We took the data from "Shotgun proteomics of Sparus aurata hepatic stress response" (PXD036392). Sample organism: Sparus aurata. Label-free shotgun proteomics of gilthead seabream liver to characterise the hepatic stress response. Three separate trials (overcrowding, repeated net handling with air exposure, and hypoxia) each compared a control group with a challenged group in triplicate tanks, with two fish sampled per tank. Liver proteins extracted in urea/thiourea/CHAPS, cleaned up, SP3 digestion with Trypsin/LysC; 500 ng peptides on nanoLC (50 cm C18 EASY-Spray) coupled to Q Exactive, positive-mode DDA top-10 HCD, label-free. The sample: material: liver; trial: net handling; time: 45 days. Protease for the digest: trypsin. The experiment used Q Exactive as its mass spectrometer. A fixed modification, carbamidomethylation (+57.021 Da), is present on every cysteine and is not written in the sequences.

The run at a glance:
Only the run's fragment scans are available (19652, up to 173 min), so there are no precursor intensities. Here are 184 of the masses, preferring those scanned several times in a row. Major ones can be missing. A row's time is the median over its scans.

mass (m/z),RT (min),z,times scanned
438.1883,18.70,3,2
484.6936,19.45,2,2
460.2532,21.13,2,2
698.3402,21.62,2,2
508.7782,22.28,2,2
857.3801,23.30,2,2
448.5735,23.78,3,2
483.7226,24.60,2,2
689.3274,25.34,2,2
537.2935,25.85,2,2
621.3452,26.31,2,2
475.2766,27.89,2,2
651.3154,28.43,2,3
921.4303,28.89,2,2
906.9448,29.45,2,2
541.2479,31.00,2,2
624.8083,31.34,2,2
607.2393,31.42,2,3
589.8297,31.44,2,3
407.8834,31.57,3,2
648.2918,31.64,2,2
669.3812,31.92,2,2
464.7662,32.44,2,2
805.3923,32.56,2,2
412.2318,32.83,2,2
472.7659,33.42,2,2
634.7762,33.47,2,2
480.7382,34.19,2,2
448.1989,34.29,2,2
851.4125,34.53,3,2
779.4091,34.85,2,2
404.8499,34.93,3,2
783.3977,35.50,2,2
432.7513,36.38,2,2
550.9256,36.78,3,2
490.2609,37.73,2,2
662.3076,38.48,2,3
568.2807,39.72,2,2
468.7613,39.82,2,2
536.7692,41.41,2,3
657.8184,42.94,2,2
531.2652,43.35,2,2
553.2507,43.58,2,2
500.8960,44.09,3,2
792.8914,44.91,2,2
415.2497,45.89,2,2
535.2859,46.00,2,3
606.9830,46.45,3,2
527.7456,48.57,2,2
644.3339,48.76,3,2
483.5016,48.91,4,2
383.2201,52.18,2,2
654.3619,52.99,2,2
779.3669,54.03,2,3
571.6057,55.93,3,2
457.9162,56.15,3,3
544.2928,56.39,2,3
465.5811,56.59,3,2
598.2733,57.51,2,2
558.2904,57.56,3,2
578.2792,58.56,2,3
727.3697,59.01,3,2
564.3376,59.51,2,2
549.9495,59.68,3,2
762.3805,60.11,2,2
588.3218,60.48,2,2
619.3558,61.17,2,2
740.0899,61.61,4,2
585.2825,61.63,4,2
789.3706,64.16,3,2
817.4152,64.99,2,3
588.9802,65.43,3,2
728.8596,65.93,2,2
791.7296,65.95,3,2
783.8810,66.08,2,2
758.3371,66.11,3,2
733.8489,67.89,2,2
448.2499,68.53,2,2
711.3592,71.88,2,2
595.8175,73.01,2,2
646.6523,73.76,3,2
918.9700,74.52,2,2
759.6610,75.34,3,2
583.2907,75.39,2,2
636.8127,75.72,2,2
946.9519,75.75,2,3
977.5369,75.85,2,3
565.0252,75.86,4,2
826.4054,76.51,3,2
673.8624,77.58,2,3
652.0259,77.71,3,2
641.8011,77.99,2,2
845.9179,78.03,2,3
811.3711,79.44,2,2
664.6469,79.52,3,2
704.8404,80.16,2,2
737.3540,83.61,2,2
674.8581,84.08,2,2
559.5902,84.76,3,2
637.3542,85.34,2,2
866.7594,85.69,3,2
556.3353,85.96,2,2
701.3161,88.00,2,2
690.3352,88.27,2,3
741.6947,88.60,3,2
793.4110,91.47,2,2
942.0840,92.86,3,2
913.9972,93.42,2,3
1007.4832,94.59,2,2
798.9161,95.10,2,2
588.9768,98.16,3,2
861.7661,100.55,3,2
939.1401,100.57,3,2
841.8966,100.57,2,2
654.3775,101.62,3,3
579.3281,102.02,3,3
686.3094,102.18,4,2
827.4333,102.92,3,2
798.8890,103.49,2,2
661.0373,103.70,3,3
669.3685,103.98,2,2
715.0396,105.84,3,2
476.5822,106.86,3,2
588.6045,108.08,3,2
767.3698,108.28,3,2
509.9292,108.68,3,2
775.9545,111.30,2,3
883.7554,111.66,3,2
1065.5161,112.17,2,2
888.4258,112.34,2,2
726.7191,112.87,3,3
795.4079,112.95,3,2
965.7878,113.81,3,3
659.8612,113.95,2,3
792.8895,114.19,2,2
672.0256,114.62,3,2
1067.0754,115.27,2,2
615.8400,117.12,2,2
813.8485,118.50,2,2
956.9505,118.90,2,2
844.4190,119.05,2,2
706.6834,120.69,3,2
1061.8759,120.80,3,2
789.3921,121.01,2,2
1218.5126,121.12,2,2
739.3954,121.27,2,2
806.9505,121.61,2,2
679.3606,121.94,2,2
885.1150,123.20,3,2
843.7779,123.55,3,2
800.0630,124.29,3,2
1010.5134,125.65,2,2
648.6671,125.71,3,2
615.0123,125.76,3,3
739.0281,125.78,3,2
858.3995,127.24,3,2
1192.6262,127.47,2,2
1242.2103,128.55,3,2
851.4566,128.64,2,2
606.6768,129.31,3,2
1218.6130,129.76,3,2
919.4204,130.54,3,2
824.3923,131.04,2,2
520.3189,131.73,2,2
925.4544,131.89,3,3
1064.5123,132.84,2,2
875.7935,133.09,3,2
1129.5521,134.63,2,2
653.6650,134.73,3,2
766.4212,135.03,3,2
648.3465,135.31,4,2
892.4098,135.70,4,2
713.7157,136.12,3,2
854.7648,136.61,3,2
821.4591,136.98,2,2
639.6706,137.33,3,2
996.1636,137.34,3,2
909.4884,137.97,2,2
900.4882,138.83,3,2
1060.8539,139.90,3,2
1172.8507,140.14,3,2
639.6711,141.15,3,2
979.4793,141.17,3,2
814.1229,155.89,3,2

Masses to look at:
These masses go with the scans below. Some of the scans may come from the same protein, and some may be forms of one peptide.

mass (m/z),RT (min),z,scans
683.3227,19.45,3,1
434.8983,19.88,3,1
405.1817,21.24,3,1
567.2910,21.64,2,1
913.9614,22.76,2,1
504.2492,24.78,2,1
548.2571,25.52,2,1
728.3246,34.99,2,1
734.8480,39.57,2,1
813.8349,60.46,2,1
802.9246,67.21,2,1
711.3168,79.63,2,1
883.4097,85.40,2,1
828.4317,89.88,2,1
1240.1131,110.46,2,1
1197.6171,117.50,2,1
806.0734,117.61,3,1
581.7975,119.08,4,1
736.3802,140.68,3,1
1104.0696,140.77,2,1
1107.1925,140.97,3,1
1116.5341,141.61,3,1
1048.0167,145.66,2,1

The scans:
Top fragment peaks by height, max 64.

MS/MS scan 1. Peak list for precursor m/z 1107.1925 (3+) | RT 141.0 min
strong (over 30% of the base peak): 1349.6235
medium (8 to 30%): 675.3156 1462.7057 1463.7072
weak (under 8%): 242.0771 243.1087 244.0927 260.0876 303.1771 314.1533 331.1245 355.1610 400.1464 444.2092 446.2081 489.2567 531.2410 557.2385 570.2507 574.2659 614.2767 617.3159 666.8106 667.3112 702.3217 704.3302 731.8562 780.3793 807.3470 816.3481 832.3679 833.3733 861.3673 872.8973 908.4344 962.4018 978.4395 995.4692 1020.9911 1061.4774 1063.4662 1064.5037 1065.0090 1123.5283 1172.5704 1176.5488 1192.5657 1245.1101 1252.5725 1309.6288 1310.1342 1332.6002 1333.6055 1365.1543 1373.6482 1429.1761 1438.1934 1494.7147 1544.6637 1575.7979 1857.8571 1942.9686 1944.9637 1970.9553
Fragment assignments: 303.1771 = y2 +QR | 489.2567 = y3 +W | 617.3159 = y4 +Q | 780.3793 = y5 +Y | 908.4344 = y6 +Q | 995.4692 = y7 +S | 1123.5283 = y8 +Q | 1252.5725 = y9 +E | 1349.6235 = y10 +P | 675.3156 = y10(2+) | 1462.7057 = y11 +I | 731.8562 = y11(2+) | 1575.7979 = y12 +L | 1020.9911 = y17(2+) | 1064.5037 = y18(2+) +S | 1245.1101 = y21(2+) +FTL | 1309.6288 = y22(2+) +E | 1373.6482 = y23(2+) +Q | 1494.7147 = y25(2+) +NQ | 446.2081 = b4 | 574.2659 = b5 +Q | 702.3217 = b6 +Q | 978.4395 = b8 +EF | 1192.5657 = b10 +TL | 1544.6637 = b14 | 1857.8571 = b17 +SLL | 1970.9553 = b18 +I | 1365.1543 = y23-17(2+) | 1429.1761 = y24-17(2+) | 314.1533 = b3-18 | 557.2385 = b5-17 | 1061.4774 = b9-18 | 1333.6055 = b12-17 | 243.1087 = internal NQ | 355.1610 = internal PEQ | 570.2507 = internal PEQSQ | 1065.0090 = y18(2+) M+1 | 1310.1342 = y22(2+) M+1 | 1463.7072 = y11 M+1
Proposed sequence: VTMNQQEFTLSAGDSLLIPEQSQYQWQR + a sodium ion in place of a proton (+21.982 Da) (site open), 0.90

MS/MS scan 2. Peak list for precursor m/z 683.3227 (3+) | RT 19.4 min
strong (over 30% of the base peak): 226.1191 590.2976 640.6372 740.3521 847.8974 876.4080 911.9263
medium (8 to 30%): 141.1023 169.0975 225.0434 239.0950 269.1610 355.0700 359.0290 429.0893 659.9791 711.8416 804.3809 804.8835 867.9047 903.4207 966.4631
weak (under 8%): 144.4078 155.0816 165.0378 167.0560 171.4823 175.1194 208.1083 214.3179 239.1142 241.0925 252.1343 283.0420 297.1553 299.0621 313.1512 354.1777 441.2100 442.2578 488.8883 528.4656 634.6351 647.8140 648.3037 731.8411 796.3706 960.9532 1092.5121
Fragment assignments: 175.1194 = y1 +R | 966.4631 = y10 | 590.2976 = y12(2+) +GR | 647.8140 = y13(2+) +D | 711.8416 = y14(2+) +Q | 740.3521 = y15(2+) +G | 804.3809 = y16(2+) +Q | 847.8974 = y17(2+) +S | 876.4080 = y18(2+) +G | 911.9263 = y19(2+) +A | 640.6372 = y20(3+) +P | 226.1191 = b3 +AGP | 297.1553 = b4 +A | 354.1777 = b5 +G | 441.2100 = b6 +S | 731.8411 = b16(2+) | 903.4207 = y19-17(2+) | 208.1083 = b3-18 | 269.1610 = a4 | 141.1023 = internal PA-28 | 155.0816 = internal GP | 169.0975 = internal PA | 313.1512 = internal PAGS | 804.8835 = y16(2+) M+1
Proposed sequence: AGPAGSQGQDGRP[Oxidation]GPP[Oxidation]GP[Oxidation]SGPR, 0.25; or AGPAGSQGQDGRP[Oxidation]GPP[Oxidation]GPSGP[Oxidation]R, 0.25; or AGPAGSQGQDGRP[Oxidation]GP[Oxidation]P[Oxidation]GPSGPR, 0.15
These differ only in where the modification sits.

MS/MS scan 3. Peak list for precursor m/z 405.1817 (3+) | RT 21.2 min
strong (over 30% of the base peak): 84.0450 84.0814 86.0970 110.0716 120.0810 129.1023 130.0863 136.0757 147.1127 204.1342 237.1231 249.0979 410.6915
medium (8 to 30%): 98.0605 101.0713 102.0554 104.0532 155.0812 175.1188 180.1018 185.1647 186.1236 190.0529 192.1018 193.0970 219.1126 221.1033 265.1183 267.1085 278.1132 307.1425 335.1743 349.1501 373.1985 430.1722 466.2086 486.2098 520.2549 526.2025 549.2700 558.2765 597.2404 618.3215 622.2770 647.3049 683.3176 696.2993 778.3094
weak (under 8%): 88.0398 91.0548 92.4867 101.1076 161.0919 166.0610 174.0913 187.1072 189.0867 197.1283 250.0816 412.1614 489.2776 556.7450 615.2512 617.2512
Fragment assignments: 147.1127 = y1 +K | 204.1342 = y2 +G | 335.1743 = y3 +M | 520.2549 = y5 +NA | 683.3176 = y6 +Y | 410.6915 = y7(2+) +H | 556.7450 = y9(2+) +YE | 265.1183 = b2 +TY | 129.1023 = y1-18 | 130.0863 = y1-17 | 186.1236 = y2-18 | 187.1072 = y2-17 | 466.2086 = y8-18(2+) | 237.1231 = a2 | 349.1501 = internal YNA | 412.1614 = internal YEH-18 | 430.1722 = internal YEH | 486.2098 = internal HYNA | 84.0450 = immonium E-18 | 84.0814 = immonium K-17 | 101.1076 = immonium K | 102.0554 = immonium E | 104.0532 = immonium M | 110.0716 = immonium H | 136.0757 = immonium Y
Proposed sequence: TYEHYNAMGK, 0.99

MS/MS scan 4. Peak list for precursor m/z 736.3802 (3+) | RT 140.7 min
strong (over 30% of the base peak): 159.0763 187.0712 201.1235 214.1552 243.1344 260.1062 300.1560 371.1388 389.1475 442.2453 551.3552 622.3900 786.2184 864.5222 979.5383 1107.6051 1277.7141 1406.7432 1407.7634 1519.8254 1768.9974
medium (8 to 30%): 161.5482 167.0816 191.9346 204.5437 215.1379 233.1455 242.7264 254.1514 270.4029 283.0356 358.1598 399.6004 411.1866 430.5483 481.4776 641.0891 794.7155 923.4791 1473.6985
Fragment assignments: 551.3552 = y4 | 622.3900 = y5 +A | 864.5222 = y7 +EL | 979.5383 = y8 +D | 1107.6051 = y9 +Q | 1277.7141 = y11 +GL | 1406.7432 = y12 +E | 1519.8254 = y13 +I | 187.0712 = b2 +AD | 300.1560 = b3 +L | 411.1866 = b4-18 | 159.0763 = a2 | 358.1598 = internal DLE | 371.1388 = internal EMQ-18 | 389.1475 = internal EMQ
Proposed sequence: ADLEMQIEGLQDELAYLKK, 0.99

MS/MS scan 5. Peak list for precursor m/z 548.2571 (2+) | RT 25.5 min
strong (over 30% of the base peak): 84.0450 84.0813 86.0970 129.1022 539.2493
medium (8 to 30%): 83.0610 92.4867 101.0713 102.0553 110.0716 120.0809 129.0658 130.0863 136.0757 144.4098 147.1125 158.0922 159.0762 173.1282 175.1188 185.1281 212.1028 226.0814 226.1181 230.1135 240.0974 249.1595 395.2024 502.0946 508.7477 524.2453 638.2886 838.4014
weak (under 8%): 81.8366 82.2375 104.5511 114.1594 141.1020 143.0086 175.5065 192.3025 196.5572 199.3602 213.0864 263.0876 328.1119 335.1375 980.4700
Fragment assignments: 175.1188 = y1 +R | 395.2024 = y3 +GY | 524.2453 = y4 +E | 638.2886 = y5 +N | 838.4014 = y7 +SL | 158.0922 = y1-17 | 240.0974 = b2-18 | 328.1119 = b3-17 | 101.0713 = a1 | 230.1135 = a2 | 539.2493 = parent-18(2+) | 84.0450 = immonium E-18 | 86.0970 = immonium L/I | 102.0553 = immonium E | 136.0757 = immonium Y
Proposed sequence: QESLNEGYR, 0.99

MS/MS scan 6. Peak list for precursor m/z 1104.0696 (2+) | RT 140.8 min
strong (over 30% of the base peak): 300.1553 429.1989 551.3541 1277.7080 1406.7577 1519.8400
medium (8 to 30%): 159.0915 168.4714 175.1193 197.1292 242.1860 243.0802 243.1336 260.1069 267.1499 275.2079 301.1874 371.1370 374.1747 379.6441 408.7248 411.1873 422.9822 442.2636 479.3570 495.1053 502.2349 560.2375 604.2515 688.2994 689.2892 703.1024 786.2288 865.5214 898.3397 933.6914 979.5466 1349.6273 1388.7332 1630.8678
The same neutral mass as scan 4, at another charge and at about the same time. Recurring here: that scan's b3, y4, y8, y11, y12 and y13.
Fragment assignments: 275.2079 = y2 +KK | 551.3541 = y4 +YL | 979.5466 = y8 | 1277.7080 = y11 +GLQ | 1406.7577 = y12 +E | 1519.8400 = y13 +I | 300.1553 = b3 +ADL | 429.1989 = b4 +E | 560.2375 = b5 +M | 688.2994 = b6 +Q | 1388.7332 = y12-18 | 1630.8678 = y14-17 | 411.1873 = b4-18 | 242.1860 = internal LK | 243.1336 = internal LE | 260.1069 = internal MQ | 374.1747 = internal LEM | 502.2349 = internal LEMQ
Proposed sequence: ADLEMQIEGLQDELAYLKK, 0.99

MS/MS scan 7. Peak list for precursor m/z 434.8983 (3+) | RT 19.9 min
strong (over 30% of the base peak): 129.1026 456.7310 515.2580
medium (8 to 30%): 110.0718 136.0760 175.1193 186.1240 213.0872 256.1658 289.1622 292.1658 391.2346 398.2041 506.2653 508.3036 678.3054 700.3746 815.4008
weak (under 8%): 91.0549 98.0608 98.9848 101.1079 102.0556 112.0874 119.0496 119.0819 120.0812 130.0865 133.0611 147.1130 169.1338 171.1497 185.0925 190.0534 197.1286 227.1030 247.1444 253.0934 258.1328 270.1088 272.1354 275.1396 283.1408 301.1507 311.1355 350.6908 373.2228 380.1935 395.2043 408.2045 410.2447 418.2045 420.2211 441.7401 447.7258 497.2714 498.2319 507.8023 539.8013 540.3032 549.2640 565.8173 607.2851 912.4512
Fragment assignments: 175.1193 = y1 +R | 289.1622 = y2 +N | 418.2045 = y3 +E | 515.2580 = y4 +P | 258.1328 = y4(2+) | 700.3746 = y6 +GK | 350.6908 = y6(2+) | 815.4008 = y7 +D | 408.2045 = y7(2+) | 912.4512 = y8 +P | 456.7310 = y8(2+) | 506.2653 = y9(2+) +V | 292.1658 = b2 +YK | 391.2346 = b3 +V | 272.1354 = y2-17 | 498.2319 = y4-17 | 447.7258 = y8-18(2+) | 275.1396 = b2-17 | 373.2228 = b3-18 | 169.1338 = internal VP-28 | 185.0925 = internal PD-28 | 186.1240 = internal GK | 197.1286 = internal VP | 213.0872 = internal PD | 227.1030 = internal PE | 270.1088 = internal PDG | 301.1507 = internal DGK | 398.2041 = internal PDGK | 101.1079 = immonium K | 102.0556 = immonium E | 112.0874 = immonium R-17 | 136.0760 = immonium Y
Proposed sequence: YKVPDGKPENR, 0.99

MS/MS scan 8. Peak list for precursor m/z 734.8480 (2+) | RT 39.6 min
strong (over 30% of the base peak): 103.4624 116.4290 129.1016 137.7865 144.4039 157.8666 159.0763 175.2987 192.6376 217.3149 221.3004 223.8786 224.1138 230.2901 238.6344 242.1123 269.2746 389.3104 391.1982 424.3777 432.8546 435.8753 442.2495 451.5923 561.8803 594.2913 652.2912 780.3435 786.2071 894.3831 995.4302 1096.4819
Fragment assignments: 652.2912 = y5 | 780.3435 = y6 +Q | 894.3831 = y7 +N | 995.4302 = y8 +T | 1096.4819 = y9 +T | 159.0763 = b2 +TG | 242.1123 = b3-18
Proposed sequence: TGTLTTNQMSVCR, 0.99

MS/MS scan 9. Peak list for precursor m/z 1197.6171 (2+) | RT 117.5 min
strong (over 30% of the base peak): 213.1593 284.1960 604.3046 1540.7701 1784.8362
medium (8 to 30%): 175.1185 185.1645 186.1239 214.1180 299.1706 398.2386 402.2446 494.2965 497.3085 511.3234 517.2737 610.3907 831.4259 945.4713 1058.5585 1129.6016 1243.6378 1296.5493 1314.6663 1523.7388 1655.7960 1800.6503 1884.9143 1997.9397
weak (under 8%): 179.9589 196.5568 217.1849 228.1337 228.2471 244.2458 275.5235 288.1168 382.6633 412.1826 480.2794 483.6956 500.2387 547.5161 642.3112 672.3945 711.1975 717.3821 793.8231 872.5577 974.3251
Fragment assignments: 175.1185 = y1 +R | 402.2446 = y3 +VQ | 517.2737 = y4 +D | 604.3046 = y5 +S | 717.3821 = y6 +I | 831.4259 = y7 +N | 945.4713 = y8 +N | 1058.5585 = y9 +L | 1129.6016 = y10 +A | 1243.6378 = y11 +N | 1314.6663 = y12 +A | 1540.7701 = y14 +PE | 1655.7960 = y15 +D | 1784.8362 = y16 +E | 1997.9397 = y18 +NV | 213.1593 = b2 +VI | 284.1960 = b3 +A | 511.3234 = b5 +IN | 610.3907 = b6 +V | 1523.7388 = y14-17 | 494.2965 = b5-17 | 185.1645 = a2 | 186.1239 = internal NV-28 | 214.1180 = internal NV | 228.1337 = internal IN | 299.1706 = internal AIN | 398.2386 = internal AINV | 412.1826 = internal PEAN
Proposed sequence: VIAINVEDPEANALNNISDVQR, 0.99

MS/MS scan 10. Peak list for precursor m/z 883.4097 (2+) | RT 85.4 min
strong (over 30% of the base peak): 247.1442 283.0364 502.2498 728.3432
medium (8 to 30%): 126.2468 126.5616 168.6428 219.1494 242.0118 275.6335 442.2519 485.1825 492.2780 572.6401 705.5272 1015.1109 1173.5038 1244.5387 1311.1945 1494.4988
Fragment assignments: 502.2498 = y4 | 728.3432 = y6 +PE | 1173.5038 = y10 | 1244.5387 = y11 +A | 247.1442 = b2 +VF | 219.1494 = a2 | 485.1825 = internal EPEE
Proposed sequence: VFFQAACDVPEPEEK, 0.90

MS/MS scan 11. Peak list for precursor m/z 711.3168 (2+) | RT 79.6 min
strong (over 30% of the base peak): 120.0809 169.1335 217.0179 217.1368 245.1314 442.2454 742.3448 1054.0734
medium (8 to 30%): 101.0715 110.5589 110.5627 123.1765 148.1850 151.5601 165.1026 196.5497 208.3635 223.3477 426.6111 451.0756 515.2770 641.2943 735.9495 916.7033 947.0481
Fragment assignments: 641.2943 = y5 | 742.3448 = y6 +T | 245.1314 = b2 +IM | 217.1368 = a2 | 101.0715 = immonium Q | 120.0809 = immonium F
Proposed sequence: IMFCQTYAEMK, 0.90

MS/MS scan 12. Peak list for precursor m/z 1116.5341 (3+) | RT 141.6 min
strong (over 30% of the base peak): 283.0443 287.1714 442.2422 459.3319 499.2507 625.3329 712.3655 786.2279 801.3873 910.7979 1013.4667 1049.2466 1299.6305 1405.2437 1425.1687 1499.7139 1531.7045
Fragment assignments: 625.3329 = y5 | 712.3655 = y6 +S | 1425.1687 = y24(2+) | 287.1714 = b3 +TGK | 499.2507 = b5 +PD | 1299.6305 = b12
Proposed sequence: TGKPDPGEVFRDPPFQFNTM[Oxidation]NLMSPFSFK, 0.40; or TGKPDPGEVFRDPPFQFNTMNLM[Oxidation]SPFSFK, 0.20
These differ only in where the modification sits.

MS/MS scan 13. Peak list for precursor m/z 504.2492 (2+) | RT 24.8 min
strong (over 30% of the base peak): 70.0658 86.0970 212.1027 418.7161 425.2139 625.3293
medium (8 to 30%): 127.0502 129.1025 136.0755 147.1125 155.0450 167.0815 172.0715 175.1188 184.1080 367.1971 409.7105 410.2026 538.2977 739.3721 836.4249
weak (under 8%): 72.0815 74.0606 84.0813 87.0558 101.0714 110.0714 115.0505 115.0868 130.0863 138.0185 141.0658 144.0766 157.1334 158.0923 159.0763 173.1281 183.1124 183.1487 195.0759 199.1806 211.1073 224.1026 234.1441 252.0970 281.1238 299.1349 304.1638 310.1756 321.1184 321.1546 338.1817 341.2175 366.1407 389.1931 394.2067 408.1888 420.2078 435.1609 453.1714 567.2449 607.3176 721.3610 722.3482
Fragment assignments: 175.1188 = y1 +R | 338.1817 = y2 +Y | 425.2139 = y3 +S | 538.2977 = y4 +L | 625.3293 = y5 +S | 739.3721 = y6 +N | 836.4249 = y7 +P | 418.7161 = y7(2+) | 172.0715 = b2 +GN | 158.0923 = y1-17 | 321.1546 = y2-17 | 408.1888 = y3-17 | 607.3176 = y5-18 | 304.1638 = y5-18(2+) | 721.3610 = y6-18 | 722.3482 = y6-17 | 409.7105 = y7-18(2+) | 410.2026 = y7-17(2+) | 155.0450 = b2-17 | 252.0970 = b3-17 | 366.1407 = b4-17 | 453.1714 = b5-17 | 144.0766 = a2 | 184.1080 = internal NP-28 | 212.1027 = internal NP | 281.1238 = internal PNS-18 | 299.1349 = internal PNS | 70.0658 = immonium P | 86.0970 = immonium L/I | 87.0558 = immonium N | 136.0755 = immonium Y
Proposed sequence: GNPNSLSYR, 0.99

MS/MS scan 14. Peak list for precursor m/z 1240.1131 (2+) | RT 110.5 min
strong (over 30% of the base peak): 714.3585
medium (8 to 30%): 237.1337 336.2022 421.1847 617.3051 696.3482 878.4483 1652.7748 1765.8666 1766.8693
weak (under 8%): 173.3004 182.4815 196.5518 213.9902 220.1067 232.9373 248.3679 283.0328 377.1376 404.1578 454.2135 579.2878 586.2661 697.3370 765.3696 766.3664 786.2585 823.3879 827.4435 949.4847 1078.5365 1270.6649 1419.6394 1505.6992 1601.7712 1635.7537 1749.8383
Fragment assignments: 421.1847 = y3 +CNK | 617.3051 = y5 +PV | 714.3585 = y6 +P | 827.4435 = y7 +L | 1601.7712 = y14 | 237.1337 = b2 +VH | 336.2022 = b3 +V | 579.2878 = b5 +EN | 765.3696 = b6 +W | 878.4483 = b7 +I | 949.4847 = b8 +A | 1078.5365 = b9 +E | 1505.6992 = b13 | 1652.7748 = b14 +F | 1765.8666 = b15 +L | 404.1578 = y3-17 | 697.3370 = y6-17 | 1635.7537 = b14-17 | 454.2135 = internal PPVC | 1766.8693 = b15 M+1
Proposed sequence: VHVENWIAENQNAFLPPVCNK, 0.99

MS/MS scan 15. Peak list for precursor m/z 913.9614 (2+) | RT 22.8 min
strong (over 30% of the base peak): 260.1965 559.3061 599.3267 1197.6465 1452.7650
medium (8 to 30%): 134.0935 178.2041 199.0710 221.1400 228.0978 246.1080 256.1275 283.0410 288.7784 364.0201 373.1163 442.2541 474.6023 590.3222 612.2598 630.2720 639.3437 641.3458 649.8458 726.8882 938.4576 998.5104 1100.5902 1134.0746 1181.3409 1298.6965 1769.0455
Fragment assignments: 260.1965 = y2 +LK | 559.3061 = y5 +PSD | 1100.5902 = y10 | 1197.6465 = y11 +P | 599.3267 = y11(2+) | 1298.6965 = y12 +T | 649.8458 = y12(2+) | 1452.7650 = y14 +PG | 726.8882 = y14(2+) | 246.1080 = b3 +SAS | 630.2720 = b7 | 590.3222 = y11-18(2+) | 228.0978 = b3-18 | 612.2598 = b7-18 | 256.1275 = internal PGT | 639.3437 = internal PPQTSK
Proposed sequence: SASEPGTPPQTSKPSDLK, 0.90

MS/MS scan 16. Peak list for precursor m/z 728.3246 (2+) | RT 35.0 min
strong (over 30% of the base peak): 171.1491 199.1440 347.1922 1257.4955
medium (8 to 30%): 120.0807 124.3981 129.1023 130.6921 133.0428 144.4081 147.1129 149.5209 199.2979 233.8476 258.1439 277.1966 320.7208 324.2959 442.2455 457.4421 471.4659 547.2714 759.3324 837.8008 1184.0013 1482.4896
Fragment assignments: 147.1129 = y1 +K | 347.1922 = y3 +AE | 547.2714 = y5 +AE | 1257.4955 = y11 | 199.1440 = b2 +VV | 129.1023 = y1-18 | 258.1439 = y2-18 | 171.1491 = a2 | 120.0807 = immonium F | 133.0428 = immonium C(cam)
Proposed sequence: VVSSCNDFAEAEK, 0.90

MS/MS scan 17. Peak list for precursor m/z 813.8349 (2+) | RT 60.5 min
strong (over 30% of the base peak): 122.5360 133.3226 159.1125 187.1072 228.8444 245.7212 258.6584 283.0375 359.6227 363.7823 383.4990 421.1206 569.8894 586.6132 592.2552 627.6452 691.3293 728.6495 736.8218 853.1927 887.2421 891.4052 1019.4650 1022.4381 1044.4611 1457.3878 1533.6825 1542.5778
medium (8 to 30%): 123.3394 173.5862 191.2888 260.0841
Fragment assignments: 592.2552 = y6 | 691.3293 = y7 +V | 891.4052 = y9 +AE | 1022.4381 = y10 +M | 187.1072 = b2 +SV | 159.1125 = a2 | 421.1206 = internal CEM
Proposed sequence: SVECEMAEVSDDAGK, 0.90

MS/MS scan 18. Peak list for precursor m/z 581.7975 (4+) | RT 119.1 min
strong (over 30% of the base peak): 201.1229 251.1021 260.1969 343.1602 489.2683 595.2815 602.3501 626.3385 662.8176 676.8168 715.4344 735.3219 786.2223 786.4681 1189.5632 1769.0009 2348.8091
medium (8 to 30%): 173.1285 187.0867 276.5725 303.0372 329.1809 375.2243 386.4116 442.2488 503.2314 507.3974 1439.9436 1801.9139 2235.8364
Fragment assignments: 260.1969 = y2 +LK | 375.2243 = y3 +D | 489.2683 = y4 +N | 602.3501 = y5 +I | 715.4344 = y6 +I | 786.4681 = y7 +A | 1189.5632 = b11 | 595.2815 = b11(2+) | 676.8168 = b12(2+) +Y | 251.1021 = internal YS | 343.1602 = internal IND
Proposed sequence: KGPAAERDYSNYWAIINDLK, 0.90

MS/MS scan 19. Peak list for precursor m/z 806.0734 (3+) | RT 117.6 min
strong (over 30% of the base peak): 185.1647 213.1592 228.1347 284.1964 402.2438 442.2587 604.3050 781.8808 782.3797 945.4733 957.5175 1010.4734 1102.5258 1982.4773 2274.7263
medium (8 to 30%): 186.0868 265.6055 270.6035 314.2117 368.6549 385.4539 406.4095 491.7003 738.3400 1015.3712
Fragment assignments: 402.2438 = y3 +VQR | 604.3050 = y5 +SD | 945.4733 = y8 +NNI | 781.8808 = y14(2+) | 1010.4734 = y18(2+) | 213.1592 = b2 +VI | 284.1964 = b3 +A | 1102.5258 = b10 | 185.1647 = a2 | 186.0868 = internal AN | 228.1347 = internal IN | 782.3797 = y14(2+) M+1
Proposed sequence: VIAINVEDPEANALNNISDVQR and a sodium ion in place of a proton (+21.982 Da), position not fixed by the fragments, 0.40

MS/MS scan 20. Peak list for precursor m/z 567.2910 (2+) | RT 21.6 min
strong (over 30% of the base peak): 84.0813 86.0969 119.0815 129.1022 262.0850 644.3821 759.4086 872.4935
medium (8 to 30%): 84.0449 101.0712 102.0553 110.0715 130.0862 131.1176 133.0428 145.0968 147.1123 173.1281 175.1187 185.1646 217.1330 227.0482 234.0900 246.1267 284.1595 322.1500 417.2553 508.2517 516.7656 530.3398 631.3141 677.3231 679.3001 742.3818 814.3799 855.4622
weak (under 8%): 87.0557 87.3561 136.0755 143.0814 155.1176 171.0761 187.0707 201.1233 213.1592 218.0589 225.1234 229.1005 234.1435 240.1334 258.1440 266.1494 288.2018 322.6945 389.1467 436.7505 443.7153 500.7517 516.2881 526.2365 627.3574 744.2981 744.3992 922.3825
Fragment assignments: 147.1123 = y1 +K | 417.2553 = y3 +NR | 530.3398 = y4 +L | 644.3821 = y5 +N | 322.6945 = y5(2+) | 759.4086 = y6 +D | 872.4935 = y7 +L | 436.7505 = y7(2+) | 516.7656 = y8(2+) +C | 262.0850 = b2 +TC | 129.1022 = y1-18 | 130.0862 = y1-17 | 627.3574 = y5-17 | 742.3818 = y6-17 | 855.4622 = y7-17 | 508.2517 = y8-17(2+) | 234.0900 = a2 | 389.1467 = internal CLD | 84.0813 = immonium K-17 | 86.0969 = immonium L/I | 87.0557 = immonium N | 133.0428 = immonium C(cam)
Proposed sequence: TCLDNLNRK, 0.99

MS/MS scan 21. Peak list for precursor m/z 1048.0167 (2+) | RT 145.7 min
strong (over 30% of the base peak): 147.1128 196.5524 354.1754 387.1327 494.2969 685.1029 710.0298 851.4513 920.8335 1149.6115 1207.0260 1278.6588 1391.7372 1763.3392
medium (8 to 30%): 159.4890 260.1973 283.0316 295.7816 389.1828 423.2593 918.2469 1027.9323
Fragment assignments: 147.1128 = y1 +K | 260.1973 = y2 +L | 423.2593 = y3 +Y | 494.2969 = y4 +A | 851.4513 = y7 +DEL | 1149.6115 = y10 +GLQ | 1278.6588 = y11 +E | 1391.7372 = y12 +I | 389.1828 = internal M[Oxidation]QI
Proposed sequence: ADLEM[Oxidation]QIEGLQDELAYLK, 0.90

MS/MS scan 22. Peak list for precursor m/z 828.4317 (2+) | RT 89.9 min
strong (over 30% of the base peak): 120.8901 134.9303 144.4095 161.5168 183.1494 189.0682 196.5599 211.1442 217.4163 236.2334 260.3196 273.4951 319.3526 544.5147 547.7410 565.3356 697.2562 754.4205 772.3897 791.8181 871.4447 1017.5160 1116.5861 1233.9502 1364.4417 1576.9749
Fragment assignments: 1017.5160 = y9 | 1116.5861 = y10 +V | 211.1442 = b2 +LP | 183.1494 = a2
Proposed sequence: LPGSGGAVVGLCLDNAR, 0.60

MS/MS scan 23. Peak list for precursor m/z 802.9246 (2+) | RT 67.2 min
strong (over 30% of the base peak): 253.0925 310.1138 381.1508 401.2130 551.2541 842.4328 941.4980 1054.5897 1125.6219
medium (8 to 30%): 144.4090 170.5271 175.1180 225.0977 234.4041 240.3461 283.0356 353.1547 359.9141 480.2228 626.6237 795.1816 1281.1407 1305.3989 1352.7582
Fragment assignments: 175.1180 = y1 +R | 401.2130 = y3 +PE | 842.4328 = y7 | 941.4980 = y8 +V | 1054.5897 = y9 +L | 1125.6219 = y10 +A | 1352.7582 = y13 +GAV | 253.0925 = b2 +DH | 310.1138 = b3 +G | 381.1508 = b4 +A | 480.2228 = b5 +V | 551.2541 = b6 +A | 225.0977 = a2 | 353.1547 = a4
Proposed sequence: DHGAVALVVVQDPER, 0.99

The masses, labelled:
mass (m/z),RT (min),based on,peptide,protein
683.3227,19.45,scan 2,AGPAGSQGQDGRP[Oxidation]GPP[Oxidation]GP[Oxidation]SGPR (only a guess),"COL1A1, if the peptide is right"
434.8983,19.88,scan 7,YKVPDGKPENR,PPA1
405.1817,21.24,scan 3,TYEHYNAMGK,POR
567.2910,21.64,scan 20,TCLDNLNRK,IQGAP2
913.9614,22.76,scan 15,SASEPGTPPQTSKPSDLK,YBX2
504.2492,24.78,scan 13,GNPNSLSYR,PPA1
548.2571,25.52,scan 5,QESLNEGYR,HINT2
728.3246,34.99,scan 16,VVSSCNDFAEAEK,IQGAP2
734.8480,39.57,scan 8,TGTLTTNQMSVCR,ATP2A2
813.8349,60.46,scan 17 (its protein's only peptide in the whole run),SVECEMAEVSDDAGK,NEU3 (rests on one peptide)
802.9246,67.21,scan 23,DHGAVALVVVQDPER,HAAO
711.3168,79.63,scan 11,IMFCQTYAEMK,Cox4b
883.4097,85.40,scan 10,VFFQAACDVPEPEEK,IQGAP2
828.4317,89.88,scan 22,LPGSGGAVVGLCLDNAR (uncertain),"gkup, if the peptide is right"
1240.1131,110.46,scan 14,VHVENWIAENQNAFLPPVCNK,HAAO
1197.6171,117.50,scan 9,VIAINVEDPEANALNNISDVQR,PPA1
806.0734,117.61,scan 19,"VIAINVEDPEANALNNISDVQR plus a sodium ion in place of a proton (+21.982 Da), site not determined (only a guess)","PPA1, if the peptide is right"
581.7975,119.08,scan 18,KGPAAERDYSNYWAIINDLK,krt94 (or a close relative)
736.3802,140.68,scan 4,ADLEMQIEGLQDELAYLKK,krt94 (or a close relative)
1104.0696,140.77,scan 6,ADLEMQIEGLQDELAYLKK,krt94 (or a close relative)
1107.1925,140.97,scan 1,VTMNQQEFTLSAGDSLLIPEQSQYQWQR + a sodium ion in place of a proton (+21.982 Da) (site open),HAAO
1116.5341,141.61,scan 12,TGKPDPGEVFRDPPFQFNTM[Oxidation]NLMSPFSFK (only a guess),"HAAO, if the peptide is right"
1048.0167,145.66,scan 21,ADLEM[Oxidation]QIEGLQDELAYLK,krt94 (or a close relative)

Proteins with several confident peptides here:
- Scans 1, 14 and 23: 3 peptides of 3-hydroxyanthranilate 3,4-dioxygenase (HAAO, A0A671V7P0). These scans cover residues 8-28 and 242-284 of its 287 residues. Scan 12 may belong here too.
- Scans 4, 6, 18 and 21: 3 peptides of Keratin 15 (krt94, A0A671TYG4). These scans cover residues 125-144 and 204-222 of its 416 residues.
- Scans 7, 9 and 13: 3 peptides of inorganic diphosphatase (PPA1, A0A671XX14). These scans cover residues 9-17, 157-178 and 194-204 of its 291 residues. Scan 19 may belong here too.
- Scans 10, 16 and 20: 3 peptides of IQ motif containing GTPase activating protein 2 (IQGAP2, A0A671TM12). These scans cover residues 383-395, 1266-1280 and 1537-1545 of its 1662 residues.